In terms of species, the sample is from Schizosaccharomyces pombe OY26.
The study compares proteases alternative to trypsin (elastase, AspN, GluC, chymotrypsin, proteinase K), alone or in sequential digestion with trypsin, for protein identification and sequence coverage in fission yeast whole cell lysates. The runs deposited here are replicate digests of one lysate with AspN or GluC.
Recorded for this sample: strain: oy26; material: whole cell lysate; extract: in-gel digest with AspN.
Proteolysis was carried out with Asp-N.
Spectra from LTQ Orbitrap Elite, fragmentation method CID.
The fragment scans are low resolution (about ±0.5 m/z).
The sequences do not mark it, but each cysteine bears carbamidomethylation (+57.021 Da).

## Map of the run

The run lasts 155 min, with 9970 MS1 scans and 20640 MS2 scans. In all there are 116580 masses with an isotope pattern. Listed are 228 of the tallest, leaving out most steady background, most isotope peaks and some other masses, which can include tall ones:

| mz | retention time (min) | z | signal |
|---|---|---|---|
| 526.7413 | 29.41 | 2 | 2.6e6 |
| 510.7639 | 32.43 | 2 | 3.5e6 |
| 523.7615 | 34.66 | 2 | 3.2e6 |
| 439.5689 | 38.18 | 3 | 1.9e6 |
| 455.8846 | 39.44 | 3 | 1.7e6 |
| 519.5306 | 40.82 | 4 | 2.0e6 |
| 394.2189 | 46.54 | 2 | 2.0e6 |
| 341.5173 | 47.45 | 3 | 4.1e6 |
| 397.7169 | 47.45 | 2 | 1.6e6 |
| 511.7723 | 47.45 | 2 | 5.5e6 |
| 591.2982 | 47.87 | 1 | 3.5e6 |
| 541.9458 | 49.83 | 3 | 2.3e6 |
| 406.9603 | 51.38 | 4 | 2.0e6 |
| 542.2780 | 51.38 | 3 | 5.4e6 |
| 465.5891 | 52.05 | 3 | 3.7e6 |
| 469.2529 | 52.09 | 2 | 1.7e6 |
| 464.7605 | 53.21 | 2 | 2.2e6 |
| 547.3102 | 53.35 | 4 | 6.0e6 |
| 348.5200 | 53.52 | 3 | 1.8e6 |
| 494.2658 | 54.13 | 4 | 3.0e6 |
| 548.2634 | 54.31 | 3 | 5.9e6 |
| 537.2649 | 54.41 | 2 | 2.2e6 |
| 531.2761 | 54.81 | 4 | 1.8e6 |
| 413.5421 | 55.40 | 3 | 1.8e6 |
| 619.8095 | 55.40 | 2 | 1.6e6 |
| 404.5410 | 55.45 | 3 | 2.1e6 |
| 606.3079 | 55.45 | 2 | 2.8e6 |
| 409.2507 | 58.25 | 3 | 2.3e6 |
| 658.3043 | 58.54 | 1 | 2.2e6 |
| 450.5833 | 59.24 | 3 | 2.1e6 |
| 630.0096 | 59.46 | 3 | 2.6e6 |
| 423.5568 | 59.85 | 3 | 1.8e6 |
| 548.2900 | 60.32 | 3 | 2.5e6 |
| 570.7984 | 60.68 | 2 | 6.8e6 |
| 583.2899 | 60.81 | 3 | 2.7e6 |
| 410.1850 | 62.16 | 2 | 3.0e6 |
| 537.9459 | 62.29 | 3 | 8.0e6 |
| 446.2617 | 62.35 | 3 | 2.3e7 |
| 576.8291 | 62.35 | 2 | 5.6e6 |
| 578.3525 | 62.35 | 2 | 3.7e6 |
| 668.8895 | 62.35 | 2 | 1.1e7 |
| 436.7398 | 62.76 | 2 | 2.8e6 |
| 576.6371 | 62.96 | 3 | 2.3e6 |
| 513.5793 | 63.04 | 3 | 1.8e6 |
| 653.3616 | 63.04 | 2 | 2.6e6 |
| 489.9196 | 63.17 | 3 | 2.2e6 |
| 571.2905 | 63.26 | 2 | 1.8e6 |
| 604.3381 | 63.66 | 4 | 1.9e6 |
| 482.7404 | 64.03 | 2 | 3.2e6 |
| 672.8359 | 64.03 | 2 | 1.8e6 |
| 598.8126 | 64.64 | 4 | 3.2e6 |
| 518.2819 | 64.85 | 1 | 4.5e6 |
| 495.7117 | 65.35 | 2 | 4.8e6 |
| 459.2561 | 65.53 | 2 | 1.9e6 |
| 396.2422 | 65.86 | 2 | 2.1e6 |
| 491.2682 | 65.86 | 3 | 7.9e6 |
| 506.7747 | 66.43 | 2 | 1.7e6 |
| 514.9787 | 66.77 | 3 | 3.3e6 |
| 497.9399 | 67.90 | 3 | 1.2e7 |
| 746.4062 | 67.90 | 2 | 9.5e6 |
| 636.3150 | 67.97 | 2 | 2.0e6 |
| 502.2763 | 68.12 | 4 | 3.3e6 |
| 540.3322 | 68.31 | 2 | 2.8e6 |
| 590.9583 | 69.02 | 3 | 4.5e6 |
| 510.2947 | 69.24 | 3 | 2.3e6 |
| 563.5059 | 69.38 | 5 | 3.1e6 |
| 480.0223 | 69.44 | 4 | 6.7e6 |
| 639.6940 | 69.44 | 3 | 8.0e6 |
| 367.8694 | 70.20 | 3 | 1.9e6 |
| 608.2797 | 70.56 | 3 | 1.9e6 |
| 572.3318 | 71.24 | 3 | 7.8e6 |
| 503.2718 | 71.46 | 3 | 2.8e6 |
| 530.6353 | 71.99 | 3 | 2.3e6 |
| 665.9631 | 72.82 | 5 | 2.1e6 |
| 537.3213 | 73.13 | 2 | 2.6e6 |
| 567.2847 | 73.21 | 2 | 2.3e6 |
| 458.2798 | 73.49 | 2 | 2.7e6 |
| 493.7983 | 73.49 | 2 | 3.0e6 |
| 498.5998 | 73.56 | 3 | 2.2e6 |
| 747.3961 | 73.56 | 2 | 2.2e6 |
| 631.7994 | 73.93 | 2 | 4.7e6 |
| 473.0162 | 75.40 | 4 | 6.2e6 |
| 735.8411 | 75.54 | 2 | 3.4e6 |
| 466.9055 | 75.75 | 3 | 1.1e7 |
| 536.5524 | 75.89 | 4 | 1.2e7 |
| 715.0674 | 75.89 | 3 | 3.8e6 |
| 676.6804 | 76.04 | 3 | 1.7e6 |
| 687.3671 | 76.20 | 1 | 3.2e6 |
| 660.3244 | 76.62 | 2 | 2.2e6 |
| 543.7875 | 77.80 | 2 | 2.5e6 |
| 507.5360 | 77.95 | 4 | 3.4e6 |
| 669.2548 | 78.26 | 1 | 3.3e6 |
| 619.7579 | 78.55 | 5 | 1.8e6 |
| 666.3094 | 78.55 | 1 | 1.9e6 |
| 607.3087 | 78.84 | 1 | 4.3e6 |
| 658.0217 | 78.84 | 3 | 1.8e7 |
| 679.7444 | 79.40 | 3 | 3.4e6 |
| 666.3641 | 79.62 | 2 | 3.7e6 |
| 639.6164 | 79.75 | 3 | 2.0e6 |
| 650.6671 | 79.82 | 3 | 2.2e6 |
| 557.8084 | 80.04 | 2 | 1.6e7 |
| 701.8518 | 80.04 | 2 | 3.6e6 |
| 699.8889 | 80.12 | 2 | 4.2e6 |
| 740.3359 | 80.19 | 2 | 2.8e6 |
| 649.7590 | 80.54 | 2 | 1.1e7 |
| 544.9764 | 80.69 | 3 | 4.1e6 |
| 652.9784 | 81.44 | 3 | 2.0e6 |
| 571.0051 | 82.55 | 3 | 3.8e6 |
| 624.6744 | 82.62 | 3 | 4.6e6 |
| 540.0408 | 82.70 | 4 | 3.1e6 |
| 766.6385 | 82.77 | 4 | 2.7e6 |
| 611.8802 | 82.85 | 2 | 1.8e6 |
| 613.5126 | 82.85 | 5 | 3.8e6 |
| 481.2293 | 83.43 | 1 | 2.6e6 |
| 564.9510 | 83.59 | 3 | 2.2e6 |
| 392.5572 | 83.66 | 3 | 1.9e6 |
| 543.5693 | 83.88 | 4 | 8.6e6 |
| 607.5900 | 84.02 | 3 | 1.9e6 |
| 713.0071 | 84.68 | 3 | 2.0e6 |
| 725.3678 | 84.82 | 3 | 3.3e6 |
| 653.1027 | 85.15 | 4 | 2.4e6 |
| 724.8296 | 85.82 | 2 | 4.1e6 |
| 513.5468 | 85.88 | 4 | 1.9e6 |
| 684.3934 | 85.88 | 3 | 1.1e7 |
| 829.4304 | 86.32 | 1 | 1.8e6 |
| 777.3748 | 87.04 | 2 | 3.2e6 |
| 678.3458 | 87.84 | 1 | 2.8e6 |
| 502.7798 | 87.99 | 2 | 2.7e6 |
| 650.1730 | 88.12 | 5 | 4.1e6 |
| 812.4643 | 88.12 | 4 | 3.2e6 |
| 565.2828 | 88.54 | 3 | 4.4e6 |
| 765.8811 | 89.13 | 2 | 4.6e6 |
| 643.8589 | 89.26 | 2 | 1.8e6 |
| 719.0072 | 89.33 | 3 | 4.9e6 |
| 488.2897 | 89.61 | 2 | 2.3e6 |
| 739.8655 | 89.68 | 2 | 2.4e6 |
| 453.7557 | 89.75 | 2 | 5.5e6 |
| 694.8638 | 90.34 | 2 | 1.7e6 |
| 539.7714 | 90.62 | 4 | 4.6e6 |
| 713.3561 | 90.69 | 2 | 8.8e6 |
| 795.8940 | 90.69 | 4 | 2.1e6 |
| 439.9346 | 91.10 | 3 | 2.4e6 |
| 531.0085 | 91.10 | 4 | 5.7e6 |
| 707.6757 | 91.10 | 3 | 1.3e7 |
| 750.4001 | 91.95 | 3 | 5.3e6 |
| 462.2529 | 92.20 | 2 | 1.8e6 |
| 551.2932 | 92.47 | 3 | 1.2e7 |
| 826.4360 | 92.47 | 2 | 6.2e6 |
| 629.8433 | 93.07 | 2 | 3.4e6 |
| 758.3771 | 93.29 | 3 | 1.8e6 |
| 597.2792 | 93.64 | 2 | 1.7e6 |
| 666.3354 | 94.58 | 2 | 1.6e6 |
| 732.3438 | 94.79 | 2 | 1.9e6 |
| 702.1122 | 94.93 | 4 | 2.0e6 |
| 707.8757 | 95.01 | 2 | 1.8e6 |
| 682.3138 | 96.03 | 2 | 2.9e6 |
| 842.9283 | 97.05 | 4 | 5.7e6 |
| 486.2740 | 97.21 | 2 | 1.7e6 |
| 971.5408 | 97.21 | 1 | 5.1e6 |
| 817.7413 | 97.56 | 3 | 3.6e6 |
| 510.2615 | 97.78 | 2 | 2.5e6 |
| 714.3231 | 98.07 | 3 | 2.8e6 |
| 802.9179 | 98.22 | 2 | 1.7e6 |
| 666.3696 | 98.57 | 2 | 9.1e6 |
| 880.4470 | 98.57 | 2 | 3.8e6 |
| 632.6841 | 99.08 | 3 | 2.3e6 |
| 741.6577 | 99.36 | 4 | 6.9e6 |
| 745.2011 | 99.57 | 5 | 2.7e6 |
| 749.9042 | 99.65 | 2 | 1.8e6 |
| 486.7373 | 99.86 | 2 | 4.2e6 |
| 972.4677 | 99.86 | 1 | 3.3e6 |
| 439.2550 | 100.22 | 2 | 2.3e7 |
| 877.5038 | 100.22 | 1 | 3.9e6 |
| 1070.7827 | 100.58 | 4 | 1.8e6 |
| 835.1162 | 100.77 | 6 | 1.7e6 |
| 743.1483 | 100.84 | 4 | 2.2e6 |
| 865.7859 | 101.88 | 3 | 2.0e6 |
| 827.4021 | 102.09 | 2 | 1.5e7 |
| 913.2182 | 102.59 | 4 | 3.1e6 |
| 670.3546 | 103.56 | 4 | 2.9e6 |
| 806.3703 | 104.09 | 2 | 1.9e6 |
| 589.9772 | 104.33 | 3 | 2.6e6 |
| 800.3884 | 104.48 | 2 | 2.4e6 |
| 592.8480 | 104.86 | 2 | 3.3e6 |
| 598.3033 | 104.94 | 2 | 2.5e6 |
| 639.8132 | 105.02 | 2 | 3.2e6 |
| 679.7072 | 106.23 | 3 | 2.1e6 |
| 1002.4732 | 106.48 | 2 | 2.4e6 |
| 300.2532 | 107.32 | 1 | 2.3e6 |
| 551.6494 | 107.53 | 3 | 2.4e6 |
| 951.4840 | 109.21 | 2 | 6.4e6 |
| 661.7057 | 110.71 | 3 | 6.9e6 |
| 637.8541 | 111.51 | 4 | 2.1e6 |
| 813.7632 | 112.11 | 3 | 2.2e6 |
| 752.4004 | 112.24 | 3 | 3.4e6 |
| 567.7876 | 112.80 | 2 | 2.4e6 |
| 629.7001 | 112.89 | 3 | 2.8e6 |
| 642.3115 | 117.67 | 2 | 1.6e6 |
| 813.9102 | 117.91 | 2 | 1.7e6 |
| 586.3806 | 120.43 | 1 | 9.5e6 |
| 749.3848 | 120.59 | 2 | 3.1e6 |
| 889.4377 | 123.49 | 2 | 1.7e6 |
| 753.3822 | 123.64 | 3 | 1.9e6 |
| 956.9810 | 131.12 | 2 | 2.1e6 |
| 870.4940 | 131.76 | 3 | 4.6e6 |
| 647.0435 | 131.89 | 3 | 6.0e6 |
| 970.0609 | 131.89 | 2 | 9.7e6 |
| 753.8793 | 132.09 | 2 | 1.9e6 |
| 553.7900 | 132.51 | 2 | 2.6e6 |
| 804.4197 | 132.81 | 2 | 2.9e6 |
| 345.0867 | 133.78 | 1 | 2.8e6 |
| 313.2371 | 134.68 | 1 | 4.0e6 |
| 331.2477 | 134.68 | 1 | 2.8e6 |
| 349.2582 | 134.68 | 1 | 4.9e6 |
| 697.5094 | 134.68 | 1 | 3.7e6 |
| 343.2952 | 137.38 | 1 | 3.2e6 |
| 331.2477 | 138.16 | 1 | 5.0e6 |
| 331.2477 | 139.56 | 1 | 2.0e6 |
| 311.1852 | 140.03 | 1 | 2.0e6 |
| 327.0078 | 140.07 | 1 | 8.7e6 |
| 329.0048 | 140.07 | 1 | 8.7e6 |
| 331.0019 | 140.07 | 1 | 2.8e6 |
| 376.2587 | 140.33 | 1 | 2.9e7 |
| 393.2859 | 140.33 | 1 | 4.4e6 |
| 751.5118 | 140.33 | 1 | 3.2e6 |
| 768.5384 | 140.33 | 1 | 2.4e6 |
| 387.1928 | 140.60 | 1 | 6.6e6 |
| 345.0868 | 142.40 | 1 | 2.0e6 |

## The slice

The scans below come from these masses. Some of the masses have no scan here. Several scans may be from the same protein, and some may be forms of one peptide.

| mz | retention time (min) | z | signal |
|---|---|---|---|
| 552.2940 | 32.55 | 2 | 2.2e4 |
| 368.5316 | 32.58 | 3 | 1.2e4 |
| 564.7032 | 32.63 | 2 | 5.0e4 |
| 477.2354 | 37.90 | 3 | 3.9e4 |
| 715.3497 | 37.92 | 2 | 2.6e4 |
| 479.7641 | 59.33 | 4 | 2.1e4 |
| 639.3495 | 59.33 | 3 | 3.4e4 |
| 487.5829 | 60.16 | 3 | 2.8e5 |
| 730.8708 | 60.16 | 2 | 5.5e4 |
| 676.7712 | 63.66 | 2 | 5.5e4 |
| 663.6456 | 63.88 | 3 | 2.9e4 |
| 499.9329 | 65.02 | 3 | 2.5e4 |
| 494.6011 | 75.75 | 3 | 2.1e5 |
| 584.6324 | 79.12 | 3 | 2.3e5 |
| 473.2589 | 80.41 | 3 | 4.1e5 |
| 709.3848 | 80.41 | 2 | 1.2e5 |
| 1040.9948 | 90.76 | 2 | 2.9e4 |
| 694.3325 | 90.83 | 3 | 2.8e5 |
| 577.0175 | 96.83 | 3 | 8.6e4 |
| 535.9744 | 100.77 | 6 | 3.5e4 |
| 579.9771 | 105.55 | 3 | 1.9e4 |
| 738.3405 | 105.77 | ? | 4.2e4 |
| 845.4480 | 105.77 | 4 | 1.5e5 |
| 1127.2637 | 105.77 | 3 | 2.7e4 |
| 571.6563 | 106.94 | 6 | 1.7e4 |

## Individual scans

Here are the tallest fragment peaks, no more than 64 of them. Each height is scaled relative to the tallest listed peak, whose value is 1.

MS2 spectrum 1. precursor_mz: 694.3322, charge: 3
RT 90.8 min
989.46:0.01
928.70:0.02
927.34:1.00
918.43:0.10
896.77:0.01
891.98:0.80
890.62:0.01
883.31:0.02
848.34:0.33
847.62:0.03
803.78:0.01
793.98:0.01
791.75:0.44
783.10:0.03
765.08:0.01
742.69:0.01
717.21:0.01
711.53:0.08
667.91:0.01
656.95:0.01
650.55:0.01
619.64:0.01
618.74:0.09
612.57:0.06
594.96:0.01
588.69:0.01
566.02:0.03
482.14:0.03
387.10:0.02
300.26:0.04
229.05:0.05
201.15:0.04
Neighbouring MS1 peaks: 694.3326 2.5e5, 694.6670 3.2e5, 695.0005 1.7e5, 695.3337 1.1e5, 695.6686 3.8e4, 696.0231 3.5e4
Candidate: DLASLCSEAAMQQIREKM (confidence 90%)
From: Cell division cycle protein 48 (cdc48, Q9P3A7)
Labelled peaks:
711.53	y12++
791.75	y13++ +C
848.34	y14++ +L
927.34	y16++ +AS
618.74	y16+++
229.05	b2 +DL
300.26	b3 +A
482.14	b5-H2O
201.15	a2
918.43	y16-NH3++ or y16-H2O++

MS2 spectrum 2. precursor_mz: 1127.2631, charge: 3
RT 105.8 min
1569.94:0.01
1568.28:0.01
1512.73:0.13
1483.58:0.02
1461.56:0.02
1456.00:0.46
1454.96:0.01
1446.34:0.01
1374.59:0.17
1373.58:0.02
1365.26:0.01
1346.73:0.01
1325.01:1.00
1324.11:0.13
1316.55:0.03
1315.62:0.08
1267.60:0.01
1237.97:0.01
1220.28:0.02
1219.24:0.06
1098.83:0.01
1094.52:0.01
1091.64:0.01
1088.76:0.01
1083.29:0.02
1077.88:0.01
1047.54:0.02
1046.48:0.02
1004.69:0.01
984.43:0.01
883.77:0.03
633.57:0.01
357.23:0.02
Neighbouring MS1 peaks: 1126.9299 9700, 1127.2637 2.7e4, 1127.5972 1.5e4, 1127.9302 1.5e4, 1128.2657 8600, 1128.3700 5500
Candidate: DQLIYVPLPDEEARFSILQTQLRHTPVAE isolated at M+1 (confidence 90%)
From: Cell division cycle protein 48 (cdc48, Q9P3A7)
Labelled peaks:
1219.24	y21++
1324.11	y23++ +PL
1373.58	y24++ +V
1374.59	y12-H2O

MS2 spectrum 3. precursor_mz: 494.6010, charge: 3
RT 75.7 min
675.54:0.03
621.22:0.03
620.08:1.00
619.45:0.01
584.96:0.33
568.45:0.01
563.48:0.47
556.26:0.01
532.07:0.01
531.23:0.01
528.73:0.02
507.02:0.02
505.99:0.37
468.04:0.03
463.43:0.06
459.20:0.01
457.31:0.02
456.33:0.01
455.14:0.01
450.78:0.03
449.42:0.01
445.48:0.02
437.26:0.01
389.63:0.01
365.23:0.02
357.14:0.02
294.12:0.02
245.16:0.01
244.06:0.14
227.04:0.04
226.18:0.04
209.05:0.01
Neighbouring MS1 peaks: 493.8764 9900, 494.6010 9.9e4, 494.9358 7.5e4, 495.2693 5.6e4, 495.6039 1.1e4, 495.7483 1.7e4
Candidate: DQIDPALMRPGRL (confidence 99%)
From: Cell division cycle protein 48 (cdc48, Q9P3A7)
Labelled peaks:
505.99	y9++
563.48	y10++ +D
620.08	y11++ +I
244.06	b2 +DQ
226.18	b2-H2O

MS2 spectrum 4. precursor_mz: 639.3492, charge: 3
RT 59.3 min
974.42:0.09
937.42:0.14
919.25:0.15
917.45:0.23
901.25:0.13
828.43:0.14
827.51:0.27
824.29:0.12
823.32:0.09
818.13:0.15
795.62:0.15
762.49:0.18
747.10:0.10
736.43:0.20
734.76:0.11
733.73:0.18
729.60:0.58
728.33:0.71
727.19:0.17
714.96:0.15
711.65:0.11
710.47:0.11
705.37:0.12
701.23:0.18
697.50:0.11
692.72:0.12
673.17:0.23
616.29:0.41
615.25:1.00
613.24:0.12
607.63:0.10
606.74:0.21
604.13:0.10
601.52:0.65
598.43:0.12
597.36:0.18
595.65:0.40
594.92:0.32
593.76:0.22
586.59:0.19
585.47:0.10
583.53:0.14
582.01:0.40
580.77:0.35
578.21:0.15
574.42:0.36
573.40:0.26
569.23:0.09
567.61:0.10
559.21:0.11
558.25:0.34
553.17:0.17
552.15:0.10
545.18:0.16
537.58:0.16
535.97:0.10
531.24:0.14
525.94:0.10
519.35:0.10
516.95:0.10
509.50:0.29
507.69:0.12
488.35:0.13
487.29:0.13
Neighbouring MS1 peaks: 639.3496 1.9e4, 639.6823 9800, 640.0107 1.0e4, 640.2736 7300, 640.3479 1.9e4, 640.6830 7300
Candidate: DGVNSKKNVFVIGATNRP (confidence 99%)
From: Cell division cycle protein 48 (cdc48, Q9P3A7)
Labelled peaks:
487.29	y4
558.25	y5 +A
615.25	y6 +G
728.33	y7 +I
827.51	y8 +V
974.42	y9 +F
537.58	y10++ +V
582.01	y16+++
729.60	b7
901.25	y17++ or b17++
559.21	y5 isotope
616.29	y6 isotope
828.43	y8 isotope

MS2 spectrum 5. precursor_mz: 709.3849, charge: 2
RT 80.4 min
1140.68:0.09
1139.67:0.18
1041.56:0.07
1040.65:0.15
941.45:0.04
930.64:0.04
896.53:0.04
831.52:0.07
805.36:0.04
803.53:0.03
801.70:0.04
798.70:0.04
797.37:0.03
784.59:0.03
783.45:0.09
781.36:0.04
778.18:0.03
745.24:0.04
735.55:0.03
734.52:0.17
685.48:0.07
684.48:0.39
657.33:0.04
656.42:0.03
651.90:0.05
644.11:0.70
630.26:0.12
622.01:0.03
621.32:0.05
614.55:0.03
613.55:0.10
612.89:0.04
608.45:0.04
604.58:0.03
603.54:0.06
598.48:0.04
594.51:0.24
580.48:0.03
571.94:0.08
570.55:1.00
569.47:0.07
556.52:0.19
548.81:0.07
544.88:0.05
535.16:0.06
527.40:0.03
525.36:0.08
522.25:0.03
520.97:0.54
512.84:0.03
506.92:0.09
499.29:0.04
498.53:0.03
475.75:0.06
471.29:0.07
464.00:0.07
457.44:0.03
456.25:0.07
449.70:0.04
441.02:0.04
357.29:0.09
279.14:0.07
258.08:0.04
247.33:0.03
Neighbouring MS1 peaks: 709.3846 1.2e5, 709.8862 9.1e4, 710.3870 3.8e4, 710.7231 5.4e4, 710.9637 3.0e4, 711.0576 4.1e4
Candidate: DKARAAAPCVVFL (confidence 99%)
From: Cell division cycle protein 48 (cdc48, Q9P3A7)
Labelled peaks:
279.14	y2 +FL
734.52	y6
613.55	b6
684.48	b7 +A
941.45	b9 +PC
1040.65	b10 +V
520.97	b10++
1139.67	b11 +V
570.55	b11++
644.11	b12++ +F
525.36	b5-NH3
614.55	b6 isotope
685.48	b7 isotope
735.55	y6 isotope
1041.56	b10 isotope
1140.68	b11 isotope

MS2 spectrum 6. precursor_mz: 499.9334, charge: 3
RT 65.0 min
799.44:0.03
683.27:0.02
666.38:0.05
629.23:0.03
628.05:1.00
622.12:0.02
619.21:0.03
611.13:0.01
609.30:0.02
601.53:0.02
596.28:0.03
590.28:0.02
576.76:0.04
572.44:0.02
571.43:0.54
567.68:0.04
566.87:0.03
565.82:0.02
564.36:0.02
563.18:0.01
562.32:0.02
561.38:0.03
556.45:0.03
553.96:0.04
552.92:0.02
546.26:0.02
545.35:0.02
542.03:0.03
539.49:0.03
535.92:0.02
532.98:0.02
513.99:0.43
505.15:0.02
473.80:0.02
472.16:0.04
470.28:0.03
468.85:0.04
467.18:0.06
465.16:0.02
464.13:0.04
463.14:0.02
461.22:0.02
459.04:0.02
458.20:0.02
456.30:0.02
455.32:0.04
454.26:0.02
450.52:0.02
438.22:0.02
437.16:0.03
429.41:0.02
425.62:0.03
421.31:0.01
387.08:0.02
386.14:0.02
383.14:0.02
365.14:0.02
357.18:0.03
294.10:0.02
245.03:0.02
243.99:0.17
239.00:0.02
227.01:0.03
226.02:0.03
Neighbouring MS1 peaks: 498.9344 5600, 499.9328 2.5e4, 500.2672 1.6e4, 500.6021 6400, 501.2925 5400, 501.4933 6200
Compared with scan 3, the neutral mass is about 16.00 Da heavier. Recurring here: scan 3's b2. Shifted by that mass, divided by the ion's charge: that scan's y9++ to 513.99, y10++ to 571.43, y11++ to 628.05.
Candidate: DQIDPALM[Oxidation]RPGRL (confidence 85%)
From: Cell division cycle protein 48 (cdc48, Q9P3A7)
Labelled peaks:
513.99	y9++
571.43	y10++ +D
628.05	y11++ +I
243.99	b2 +DQ
357.18	b3 +I
472.16	b4 +D
226.02	b2-H2O
227.01	b2-NH3

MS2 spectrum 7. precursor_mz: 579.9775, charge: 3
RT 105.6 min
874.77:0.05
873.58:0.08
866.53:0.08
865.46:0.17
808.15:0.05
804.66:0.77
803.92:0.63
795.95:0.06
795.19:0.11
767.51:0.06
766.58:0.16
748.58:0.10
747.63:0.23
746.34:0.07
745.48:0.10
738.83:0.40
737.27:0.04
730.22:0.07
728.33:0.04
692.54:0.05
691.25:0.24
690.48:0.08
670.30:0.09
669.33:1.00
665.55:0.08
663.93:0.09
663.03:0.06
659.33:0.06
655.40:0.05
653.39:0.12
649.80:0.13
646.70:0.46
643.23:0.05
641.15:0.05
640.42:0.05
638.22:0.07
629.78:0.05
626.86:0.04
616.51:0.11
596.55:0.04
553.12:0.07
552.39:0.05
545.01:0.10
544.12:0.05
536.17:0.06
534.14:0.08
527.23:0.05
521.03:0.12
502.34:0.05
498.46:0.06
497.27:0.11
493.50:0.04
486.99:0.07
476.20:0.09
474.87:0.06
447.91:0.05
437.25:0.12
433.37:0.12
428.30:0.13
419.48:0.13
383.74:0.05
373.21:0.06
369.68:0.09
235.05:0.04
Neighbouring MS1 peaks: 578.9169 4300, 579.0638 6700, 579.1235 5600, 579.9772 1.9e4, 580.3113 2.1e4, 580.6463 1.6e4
Candidate: DFFRSLVQENEKLL (confidence 99%)
From: Nucleoporin nup211 (nup211, O74424)
Labelled peaks:
502.34	y4
616.51	y5 +N
745.48	y6 +E
873.58	y7 +Q
437.25	y7++
738.83	y12++
653.39	b5
766.58	b6 +L
865.46	b7 +V
433.37	b7++
497.27	b8++ +Q
747.63	b12++
803.92	b13++ +L
428.30	y7-H2O++
795.19	b13-H2O++
767.51	b6 isotope
866.53	b7 isotope
874.77	y7 isotope

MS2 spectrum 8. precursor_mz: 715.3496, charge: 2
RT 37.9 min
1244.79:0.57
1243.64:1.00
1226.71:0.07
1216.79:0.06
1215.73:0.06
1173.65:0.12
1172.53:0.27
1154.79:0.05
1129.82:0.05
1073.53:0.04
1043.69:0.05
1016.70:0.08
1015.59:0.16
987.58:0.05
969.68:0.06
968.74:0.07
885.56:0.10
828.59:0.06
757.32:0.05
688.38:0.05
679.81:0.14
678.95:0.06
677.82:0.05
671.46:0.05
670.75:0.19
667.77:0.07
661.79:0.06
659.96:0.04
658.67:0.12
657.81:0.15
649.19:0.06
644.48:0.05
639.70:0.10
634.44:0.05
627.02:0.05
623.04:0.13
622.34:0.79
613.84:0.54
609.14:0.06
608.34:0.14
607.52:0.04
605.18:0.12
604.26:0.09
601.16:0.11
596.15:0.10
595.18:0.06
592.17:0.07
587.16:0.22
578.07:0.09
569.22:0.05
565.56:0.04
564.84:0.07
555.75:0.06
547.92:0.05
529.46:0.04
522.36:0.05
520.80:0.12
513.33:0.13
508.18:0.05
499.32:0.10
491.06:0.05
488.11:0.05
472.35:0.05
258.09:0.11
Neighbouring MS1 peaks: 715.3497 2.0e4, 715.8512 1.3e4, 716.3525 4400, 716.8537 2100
Candidate: DIKRENETGEAPA (confidence 99%)
From: Cell division cycle protein 48 (cdc48, Q9P3A7)
Labelled peaks:
258.09	y3 +APA
1073.53	y10
657.81	y12++ +IK
513.33	b4
885.56	b7 +ENE
1172.53	b10 +TGE
1243.64	b11 +A
622.34	b11++
670.75	b12++ +P
1226.71	b11-NH3
1173.65	b10 isotope
1244.79	b11 isotope

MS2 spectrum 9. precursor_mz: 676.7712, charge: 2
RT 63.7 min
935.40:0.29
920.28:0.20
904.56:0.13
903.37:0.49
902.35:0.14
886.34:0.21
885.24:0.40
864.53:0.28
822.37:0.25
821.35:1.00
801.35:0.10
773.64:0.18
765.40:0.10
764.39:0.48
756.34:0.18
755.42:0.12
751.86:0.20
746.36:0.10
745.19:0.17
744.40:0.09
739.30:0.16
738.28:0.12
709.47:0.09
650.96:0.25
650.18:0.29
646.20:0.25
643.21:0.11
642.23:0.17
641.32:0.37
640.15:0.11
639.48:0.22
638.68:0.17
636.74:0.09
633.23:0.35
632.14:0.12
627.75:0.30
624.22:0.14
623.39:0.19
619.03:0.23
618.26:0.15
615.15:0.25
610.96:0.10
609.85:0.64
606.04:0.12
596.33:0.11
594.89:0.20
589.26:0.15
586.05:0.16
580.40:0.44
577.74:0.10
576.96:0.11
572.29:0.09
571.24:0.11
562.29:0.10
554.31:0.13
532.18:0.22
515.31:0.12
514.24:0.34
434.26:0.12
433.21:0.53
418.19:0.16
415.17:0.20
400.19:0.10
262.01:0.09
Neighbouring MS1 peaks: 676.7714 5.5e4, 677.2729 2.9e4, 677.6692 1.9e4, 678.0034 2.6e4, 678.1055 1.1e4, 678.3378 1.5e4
Candidate: DSNTNGPSFGNDGA (confidence 90%)
From: Cell division cycle protein 48 (cdc48, Q9P3A7)
Labelled peaks:
262.01	y3 +DGA
433.21	y5 +GN
580.40	y6 +F
764.39	y8 +PS
821.35	y9 +G
935.40	y10 +N
418.19	b4
532.18	b5 +N
589.26	b6 +G
415.17	y5-H2O
400.19	b4-H2O
514.24	b5-H2O
571.24	b6-H2O
756.34	b8-NH3
902.35	b9-H2O
903.37	b9-NH3
434.26	y5 isotope
515.31	b5-H2O isotope
765.40	y8 isotope
822.37	y9 isotope
904.56	b9-NH3 isotope

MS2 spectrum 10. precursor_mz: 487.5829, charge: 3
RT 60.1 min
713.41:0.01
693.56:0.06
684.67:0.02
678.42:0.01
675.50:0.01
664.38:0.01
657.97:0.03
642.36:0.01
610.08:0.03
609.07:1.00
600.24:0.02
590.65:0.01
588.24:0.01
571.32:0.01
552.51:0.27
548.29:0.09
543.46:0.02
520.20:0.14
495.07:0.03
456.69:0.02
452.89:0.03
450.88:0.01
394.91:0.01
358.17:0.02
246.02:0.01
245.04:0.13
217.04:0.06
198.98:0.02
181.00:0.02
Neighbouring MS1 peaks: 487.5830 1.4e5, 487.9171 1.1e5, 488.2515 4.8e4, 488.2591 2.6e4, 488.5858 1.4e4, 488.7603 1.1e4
Candidate: DELDSIAKARGASAG (confidence 99%)
From: Cell division cycle protein 48 (cdc48, Q9P3A7)
Labelled peaks:
495.07	y11++
552.51	y12++ +D
609.07	y13++ +L
245.04	b2 +DE
657.97	b13++
693.56	b14++ +A
217.04	a2

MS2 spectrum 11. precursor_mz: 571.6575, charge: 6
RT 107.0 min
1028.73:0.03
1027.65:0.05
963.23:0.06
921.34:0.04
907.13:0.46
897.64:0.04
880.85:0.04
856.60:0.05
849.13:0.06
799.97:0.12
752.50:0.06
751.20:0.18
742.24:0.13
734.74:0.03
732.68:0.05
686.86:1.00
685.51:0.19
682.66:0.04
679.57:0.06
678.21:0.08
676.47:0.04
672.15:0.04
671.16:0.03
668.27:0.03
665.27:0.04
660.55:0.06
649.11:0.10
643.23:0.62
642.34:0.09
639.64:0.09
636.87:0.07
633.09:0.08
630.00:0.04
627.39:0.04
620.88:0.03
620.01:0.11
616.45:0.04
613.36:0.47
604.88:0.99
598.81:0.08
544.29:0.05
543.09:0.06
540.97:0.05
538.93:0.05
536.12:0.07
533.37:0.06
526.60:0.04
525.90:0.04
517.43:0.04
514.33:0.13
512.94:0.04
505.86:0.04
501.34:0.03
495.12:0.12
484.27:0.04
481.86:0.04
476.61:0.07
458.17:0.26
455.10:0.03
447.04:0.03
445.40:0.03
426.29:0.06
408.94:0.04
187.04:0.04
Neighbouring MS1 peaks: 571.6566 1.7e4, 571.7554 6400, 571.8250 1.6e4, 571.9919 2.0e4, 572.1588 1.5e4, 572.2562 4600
Candidate: DVDLRAVAKATHGFSGADLEFVVQRAVKLAIK (confidence 90%)
From: Cell division cycle protein 48 (cdc48, Q9P3A7)
Labelled peaks:
514.33	y9++
613.36	y11++ +VV
686.86	y12++ +F
751.20	y13++ +E
620.01	y17+++
649.11	y18+++ +S
639.64	b12++
849.13	b17++
604.88	b18+++ +D
1027.65	b20++ +LE
685.51	b20+++
187.04	a2
642.34	a6 or b19+++
742.24	y7 or y13-H2O++

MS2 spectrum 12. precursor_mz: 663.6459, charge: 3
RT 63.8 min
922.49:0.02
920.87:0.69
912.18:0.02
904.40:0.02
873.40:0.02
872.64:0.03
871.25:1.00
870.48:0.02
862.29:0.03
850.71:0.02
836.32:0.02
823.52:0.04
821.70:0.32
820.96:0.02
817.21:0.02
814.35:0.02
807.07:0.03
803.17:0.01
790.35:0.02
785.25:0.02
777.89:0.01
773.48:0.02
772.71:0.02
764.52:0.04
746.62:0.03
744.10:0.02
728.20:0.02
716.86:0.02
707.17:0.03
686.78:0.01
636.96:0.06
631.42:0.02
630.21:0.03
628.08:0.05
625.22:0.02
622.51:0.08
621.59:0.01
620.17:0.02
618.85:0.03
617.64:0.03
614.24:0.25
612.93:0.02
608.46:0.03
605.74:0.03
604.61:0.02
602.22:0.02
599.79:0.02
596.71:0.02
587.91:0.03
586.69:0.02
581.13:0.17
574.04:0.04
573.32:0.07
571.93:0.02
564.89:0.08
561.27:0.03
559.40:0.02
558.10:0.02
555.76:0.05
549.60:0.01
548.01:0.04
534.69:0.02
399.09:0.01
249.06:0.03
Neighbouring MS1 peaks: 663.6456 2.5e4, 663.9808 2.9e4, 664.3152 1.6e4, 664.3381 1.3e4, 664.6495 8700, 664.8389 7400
Candidate: DIKRENETGEAPADDVVM (confidence 90%)
From: Cell division cycle protein 48 (cdc48, Q9P3A7)
Labelled peaks:
249.06	y2 +VM
622.51	b11++
821.70	b15++
871.25	b16++ +V
581.13	b16+++
920.87	b17++ +V
614.24	b17+++ or a5

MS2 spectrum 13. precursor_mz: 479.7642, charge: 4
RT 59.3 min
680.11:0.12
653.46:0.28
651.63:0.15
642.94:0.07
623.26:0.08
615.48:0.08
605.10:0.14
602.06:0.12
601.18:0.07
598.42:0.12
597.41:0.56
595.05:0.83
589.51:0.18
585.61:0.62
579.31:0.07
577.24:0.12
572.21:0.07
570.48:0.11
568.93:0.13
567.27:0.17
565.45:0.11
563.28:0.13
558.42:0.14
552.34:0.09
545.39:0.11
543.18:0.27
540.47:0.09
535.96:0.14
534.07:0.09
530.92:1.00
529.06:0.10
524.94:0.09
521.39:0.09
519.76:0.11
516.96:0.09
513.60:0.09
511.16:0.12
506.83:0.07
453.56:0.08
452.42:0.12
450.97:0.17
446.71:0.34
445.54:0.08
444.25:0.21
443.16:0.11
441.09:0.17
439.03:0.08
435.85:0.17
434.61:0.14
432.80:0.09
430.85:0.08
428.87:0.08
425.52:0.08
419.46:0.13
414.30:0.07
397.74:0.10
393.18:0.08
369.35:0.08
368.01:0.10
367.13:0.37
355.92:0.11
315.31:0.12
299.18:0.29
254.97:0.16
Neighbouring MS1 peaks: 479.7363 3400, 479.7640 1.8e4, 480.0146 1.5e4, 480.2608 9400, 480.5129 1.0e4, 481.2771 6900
Candidate: DGVNSKKNVFVIGATNRP (confidence 90%)
From: Cell division cycle protein 48 (cdc48, Q9P3A7)
Labelled peaks:
558.42	y5
615.48	y6 +G
414.30	y8++ +VI
545.39	b10++
595.05	b11++ +V
651.63	b12++ +I
680.11	b13++ +G

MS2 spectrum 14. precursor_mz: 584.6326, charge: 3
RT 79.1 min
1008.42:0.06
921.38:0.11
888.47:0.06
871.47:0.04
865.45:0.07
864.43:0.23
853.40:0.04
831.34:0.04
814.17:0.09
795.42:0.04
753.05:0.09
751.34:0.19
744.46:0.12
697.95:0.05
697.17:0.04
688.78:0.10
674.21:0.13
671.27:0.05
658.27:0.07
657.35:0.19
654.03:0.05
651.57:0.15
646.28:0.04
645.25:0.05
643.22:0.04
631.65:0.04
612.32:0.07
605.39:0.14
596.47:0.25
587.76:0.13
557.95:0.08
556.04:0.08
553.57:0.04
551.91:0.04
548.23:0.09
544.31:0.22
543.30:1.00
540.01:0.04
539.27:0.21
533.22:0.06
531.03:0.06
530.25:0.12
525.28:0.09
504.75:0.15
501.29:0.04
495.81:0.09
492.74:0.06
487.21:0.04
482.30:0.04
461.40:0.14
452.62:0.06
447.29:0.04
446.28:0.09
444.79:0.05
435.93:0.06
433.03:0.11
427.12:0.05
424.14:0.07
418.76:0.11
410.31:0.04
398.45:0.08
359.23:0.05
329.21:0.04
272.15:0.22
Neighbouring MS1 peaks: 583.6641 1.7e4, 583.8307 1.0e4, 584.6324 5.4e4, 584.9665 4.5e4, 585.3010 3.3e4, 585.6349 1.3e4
Candidate: DNFRFALGSSNPSALR (confidence 99%)
From: Cell division cycle protein 48 (cdc48, Q9P3A7)
Labelled peaks:
359.23	y3 +ALR
446.28	y4 +S
543.30	y5 +P
272.15	y5++
657.35	y6 +N
329.21	y6++
744.46	y7 +S
831.34	y8 +S
888.47	y9 +G
444.79	y9++
501.29	y10++ +L
533.22	b4
751.34	b6 +FA
864.43	b7 +L
921.38	b8 +G
461.40	b8++
1008.42	b9 +S
504.75	b9++
548.23	b10++ +S
605.39	b11++ +N
654.03	b12++ +P
525.28	y5-H2O
871.47	y9-NH3
753.05	y14-H2O++
495.81	b9-H2O++
539.27	b10-H2O++
596.47	b11-H2O++
544.31	y5 isotope
658.27	y6 isotope
865.45	b7 isotope

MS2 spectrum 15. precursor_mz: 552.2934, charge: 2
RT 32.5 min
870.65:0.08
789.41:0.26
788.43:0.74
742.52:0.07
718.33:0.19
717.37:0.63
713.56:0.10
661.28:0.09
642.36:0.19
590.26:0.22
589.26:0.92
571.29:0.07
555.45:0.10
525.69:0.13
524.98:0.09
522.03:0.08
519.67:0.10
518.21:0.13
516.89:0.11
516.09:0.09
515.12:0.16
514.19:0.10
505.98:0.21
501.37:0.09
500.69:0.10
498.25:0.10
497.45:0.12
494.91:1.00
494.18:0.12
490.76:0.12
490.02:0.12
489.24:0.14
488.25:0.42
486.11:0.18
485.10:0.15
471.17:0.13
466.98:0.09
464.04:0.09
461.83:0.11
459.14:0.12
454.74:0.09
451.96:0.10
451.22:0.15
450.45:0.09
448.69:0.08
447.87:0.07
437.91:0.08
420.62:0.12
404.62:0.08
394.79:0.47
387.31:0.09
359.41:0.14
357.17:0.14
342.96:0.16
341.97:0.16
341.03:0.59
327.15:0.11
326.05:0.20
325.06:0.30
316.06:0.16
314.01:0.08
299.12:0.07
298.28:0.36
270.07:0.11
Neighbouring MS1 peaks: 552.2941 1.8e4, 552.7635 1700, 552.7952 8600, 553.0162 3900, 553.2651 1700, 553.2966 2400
Candidate: DSIAKARGASAG (confidence 99%)
From: Cell division cycle protein 48 (cdc48, Q9P3A7)
Labelled peaks:
518.21	y6
589.26	y7 +A
717.37	y8 +K
788.43	y9 +A
394.79	y9++
451.22	y10++ +I
494.91	y11++ +S
316.06	b3 +DSI
742.52	b7
571.29	y7-H2O
590.26	y7 isotope
718.33	y8 isotope
789.41	y9 isotope

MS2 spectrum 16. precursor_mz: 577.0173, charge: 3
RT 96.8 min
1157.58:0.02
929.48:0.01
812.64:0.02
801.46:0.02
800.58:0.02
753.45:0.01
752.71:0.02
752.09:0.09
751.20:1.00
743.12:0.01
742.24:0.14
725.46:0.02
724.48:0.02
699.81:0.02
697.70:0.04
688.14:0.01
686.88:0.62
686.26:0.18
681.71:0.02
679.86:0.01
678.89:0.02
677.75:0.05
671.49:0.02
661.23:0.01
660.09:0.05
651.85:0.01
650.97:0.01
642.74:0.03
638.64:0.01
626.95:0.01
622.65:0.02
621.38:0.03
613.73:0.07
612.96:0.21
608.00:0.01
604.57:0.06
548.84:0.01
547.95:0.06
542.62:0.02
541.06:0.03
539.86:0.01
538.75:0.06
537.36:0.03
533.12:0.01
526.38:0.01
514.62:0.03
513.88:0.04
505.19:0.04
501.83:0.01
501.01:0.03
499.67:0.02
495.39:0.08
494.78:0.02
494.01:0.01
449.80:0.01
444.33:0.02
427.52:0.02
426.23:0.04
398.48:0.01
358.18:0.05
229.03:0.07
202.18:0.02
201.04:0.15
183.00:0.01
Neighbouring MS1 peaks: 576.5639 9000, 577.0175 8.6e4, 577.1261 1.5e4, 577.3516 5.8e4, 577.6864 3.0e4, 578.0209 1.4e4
Relative to scan 11, this peptide measures about 1695.87 Da lighter. The peaks in common include that scan's y9++, y11++, y12++ and y13++.
Candidate: DLEFVVQRAVKLAIK (confidence 99%)
From: Cell division cycle protein 48 (cdc48, Q9P3A7)
Labelled peaks:
444.33	y4
513.88	y9++
612.96	y11++ +VV
686.88	y12++ +F
751.20	y13++ +E
501.01	y13+++
538.75	y14+++ +L
229.03	b2 +DL
358.18	b3 +E
505.19	b4 +F
1157.58	b10
426.23	y4-H2O
725.46	y7-NH3
201.04	a2
495.39	y13-NH3+++ or y13-H2O+++
742.24	y7 or y13-H2O++

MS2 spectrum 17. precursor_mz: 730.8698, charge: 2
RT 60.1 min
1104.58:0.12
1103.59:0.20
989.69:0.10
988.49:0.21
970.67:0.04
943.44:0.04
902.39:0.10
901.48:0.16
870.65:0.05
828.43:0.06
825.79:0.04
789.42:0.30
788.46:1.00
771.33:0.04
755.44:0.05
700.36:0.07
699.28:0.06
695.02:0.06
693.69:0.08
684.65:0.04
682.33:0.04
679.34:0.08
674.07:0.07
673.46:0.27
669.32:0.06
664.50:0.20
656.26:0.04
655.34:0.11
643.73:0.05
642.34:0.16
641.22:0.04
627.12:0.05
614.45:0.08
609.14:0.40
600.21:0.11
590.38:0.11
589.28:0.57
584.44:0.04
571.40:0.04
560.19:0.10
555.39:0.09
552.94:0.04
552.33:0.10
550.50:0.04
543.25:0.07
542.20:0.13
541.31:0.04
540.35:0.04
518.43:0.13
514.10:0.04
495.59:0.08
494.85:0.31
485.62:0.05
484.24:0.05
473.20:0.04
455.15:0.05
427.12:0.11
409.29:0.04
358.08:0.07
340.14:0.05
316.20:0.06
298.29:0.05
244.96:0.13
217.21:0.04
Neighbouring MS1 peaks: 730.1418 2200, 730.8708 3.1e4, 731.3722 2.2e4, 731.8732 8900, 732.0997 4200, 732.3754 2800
The same neutral mass as scan 10, in a different charge state and at about the same time. Recurring here: that scan's b2, y11++, y12++ and y13++.
Candidate: DELDSIAKARGASAG (confidence 99%)
From: Cell division cycle protein 48 (cdc48, Q9P3A7)
Labelled peaks:
518.43	y6
589.28	y7 +A
788.46	y9 +AK
901.48	y10 +I
988.49	y11 +S
494.85	y11++
1103.59	y12 +D
552.33	y12++
609.14	y13++ +L
244.96	b2 +DE
358.08	b3 +L
473.20	b4 +D
560.19	b5 +S
943.44	b9
699.28	y8-H2O
700.36	y8-NH3
771.33	y9-NH3
664.50	y14-H2O++
340.14	b3-H2O
455.15	b4-H2O
542.20	b5-H2O
655.34	b6-H2O
673.46	y14++ or b6
590.38	y7 isotope
789.42	y9 isotope
902.39	y10 isotope
1104.58	y12 isotope

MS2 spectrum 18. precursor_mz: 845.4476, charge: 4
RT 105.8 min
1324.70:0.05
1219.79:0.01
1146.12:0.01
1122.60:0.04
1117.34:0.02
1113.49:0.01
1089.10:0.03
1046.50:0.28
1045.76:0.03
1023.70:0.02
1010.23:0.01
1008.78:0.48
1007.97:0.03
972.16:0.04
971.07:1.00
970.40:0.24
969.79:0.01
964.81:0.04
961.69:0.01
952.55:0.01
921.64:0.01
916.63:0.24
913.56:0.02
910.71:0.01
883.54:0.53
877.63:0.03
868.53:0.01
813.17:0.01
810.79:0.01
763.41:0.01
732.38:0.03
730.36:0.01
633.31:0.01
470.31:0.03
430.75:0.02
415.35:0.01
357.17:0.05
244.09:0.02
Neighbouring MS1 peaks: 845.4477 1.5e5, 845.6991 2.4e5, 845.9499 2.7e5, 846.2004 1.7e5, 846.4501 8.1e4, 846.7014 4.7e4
Candidate: DQLIYVPLPDEEARFSILQTQLRHTPVAE (confidence 90%)
From: Cell division cycle protein 48 (cdc48, Q9P3A7)
Labelled peaks:
883.54	y23+++
916.63	y24+++ +V
970.40	y25+++ +Y
357.17	b3 +DQL
470.31	b4 +I
732.38	b6 +YV

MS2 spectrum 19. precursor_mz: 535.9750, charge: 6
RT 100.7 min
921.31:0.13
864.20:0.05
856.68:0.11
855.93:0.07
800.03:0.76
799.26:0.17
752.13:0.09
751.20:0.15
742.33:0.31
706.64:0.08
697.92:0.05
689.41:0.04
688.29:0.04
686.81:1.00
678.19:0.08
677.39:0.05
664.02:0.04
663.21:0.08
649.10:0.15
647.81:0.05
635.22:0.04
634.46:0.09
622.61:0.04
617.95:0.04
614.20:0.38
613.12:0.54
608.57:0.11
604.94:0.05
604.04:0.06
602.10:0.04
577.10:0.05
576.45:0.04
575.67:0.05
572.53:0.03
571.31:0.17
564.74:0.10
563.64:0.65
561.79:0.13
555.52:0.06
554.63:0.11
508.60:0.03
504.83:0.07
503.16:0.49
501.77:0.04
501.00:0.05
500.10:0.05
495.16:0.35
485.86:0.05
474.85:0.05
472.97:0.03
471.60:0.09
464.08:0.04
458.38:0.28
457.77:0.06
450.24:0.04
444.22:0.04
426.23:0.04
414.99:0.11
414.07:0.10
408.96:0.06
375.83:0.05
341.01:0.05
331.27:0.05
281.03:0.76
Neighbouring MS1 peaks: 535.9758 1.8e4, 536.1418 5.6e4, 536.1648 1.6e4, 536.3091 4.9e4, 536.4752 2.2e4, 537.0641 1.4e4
Against scan 11, this peptide measures about 214.10 Da lighter. Recurring here: that scan's y11++, y12++, y13++ and y18+++.
Candidate: DLRAVAKATHGFSGADLEFVVQRAVKLAIK (confidence 99%)
From: Cell division cycle protein 48 (cdc48, Q9P3A7)
Labelled peaks:
331.27	y3 +AIK
444.22	y4 +L
563.64	y10++
613.12	y11++ +V
686.81	y12++ +F
751.20	y13++ +E
649.10	y18+++
634.46	b12++
495.16	b15+++ +SGA
799.26	b16++ +D
663.21	b19+++ +LEF
571.31	b17+++ or y15-H2O+++
742.33	y7 or b15++

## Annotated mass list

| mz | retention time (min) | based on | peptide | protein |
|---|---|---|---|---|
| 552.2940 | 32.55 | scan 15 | DSIAKARGASAG | cdc48 |
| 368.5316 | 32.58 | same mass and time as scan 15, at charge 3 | DSIAKARGASAG | cdc48 |
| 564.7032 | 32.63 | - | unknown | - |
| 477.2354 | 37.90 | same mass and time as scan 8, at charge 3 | DIKRENETGEAPA | cdc48 |
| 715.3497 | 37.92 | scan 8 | DIKRENETGEAPA | cdc48 |
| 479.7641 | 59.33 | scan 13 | DGVNSKKNVFVIGATNRP | cdc48 |
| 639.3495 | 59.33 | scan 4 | DGVNSKKNVFVIGATNRP | cdc48 |
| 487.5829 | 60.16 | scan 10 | DELDSIAKARGASAG | cdc48 |
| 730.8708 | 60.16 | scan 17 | DELDSIAKARGASAG | cdc48 |
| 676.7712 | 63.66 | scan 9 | DSNTNGPSFGNDGA | cdc48 |
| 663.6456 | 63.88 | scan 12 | DIKRENETGEAPADDVVM | cdc48 |
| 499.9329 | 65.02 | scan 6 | DQIDPALM[Oxidation]RPGRL | cdc48 |
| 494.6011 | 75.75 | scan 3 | DQIDPALMRPGRL | cdc48 |
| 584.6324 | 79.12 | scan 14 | DNFRFALGSSNPSALR | cdc48 |
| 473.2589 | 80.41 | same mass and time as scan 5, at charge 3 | DKARAAAPCVVFL | cdc48 |
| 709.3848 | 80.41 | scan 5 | DKARAAAPCVVFL | cdc48 |
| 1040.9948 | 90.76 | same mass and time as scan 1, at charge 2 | DLASLCSEAAMQQIREKM | cdc48 |
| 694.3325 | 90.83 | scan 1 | DLASLCSEAAMQQIREKM | cdc48 |
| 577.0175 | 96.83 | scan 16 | DLEFVVQRAVKLAIK | cdc48 |
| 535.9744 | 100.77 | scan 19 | DLRAVAKATHGFSGADLEFVVQRAVKLAIK | cdc48 |
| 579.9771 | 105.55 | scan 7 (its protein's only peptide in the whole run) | DFFRSLVQENEKLL | nup211 (rests on one peptide) |
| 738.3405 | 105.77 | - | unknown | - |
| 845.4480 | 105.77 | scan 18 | DQLIYVPLPDEEARFSILQTQLRHTPVAE | cdc48 |
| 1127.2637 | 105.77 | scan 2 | DQLIYVPLPDEEARFSILQTQLRHTPVAE isolated at M+1 | cdc48 |
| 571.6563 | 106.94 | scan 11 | DVDLRAVAKATHGFSGADLEFVVQRAVKLAIK | cdc48 |

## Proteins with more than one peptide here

- Scans 1, 2, 3, 4, 5, 6, 8, 9, 10, 11, 12, 13, 14, 15, 16, 17, 18 and 19: 14 peptides of Cell division cycle protein 48 (cdc48, Q9P3A7). These scans cover residues 430-447, 470-485, 584-611, 628-719, 725-742 and 797-810 of its 815 residues.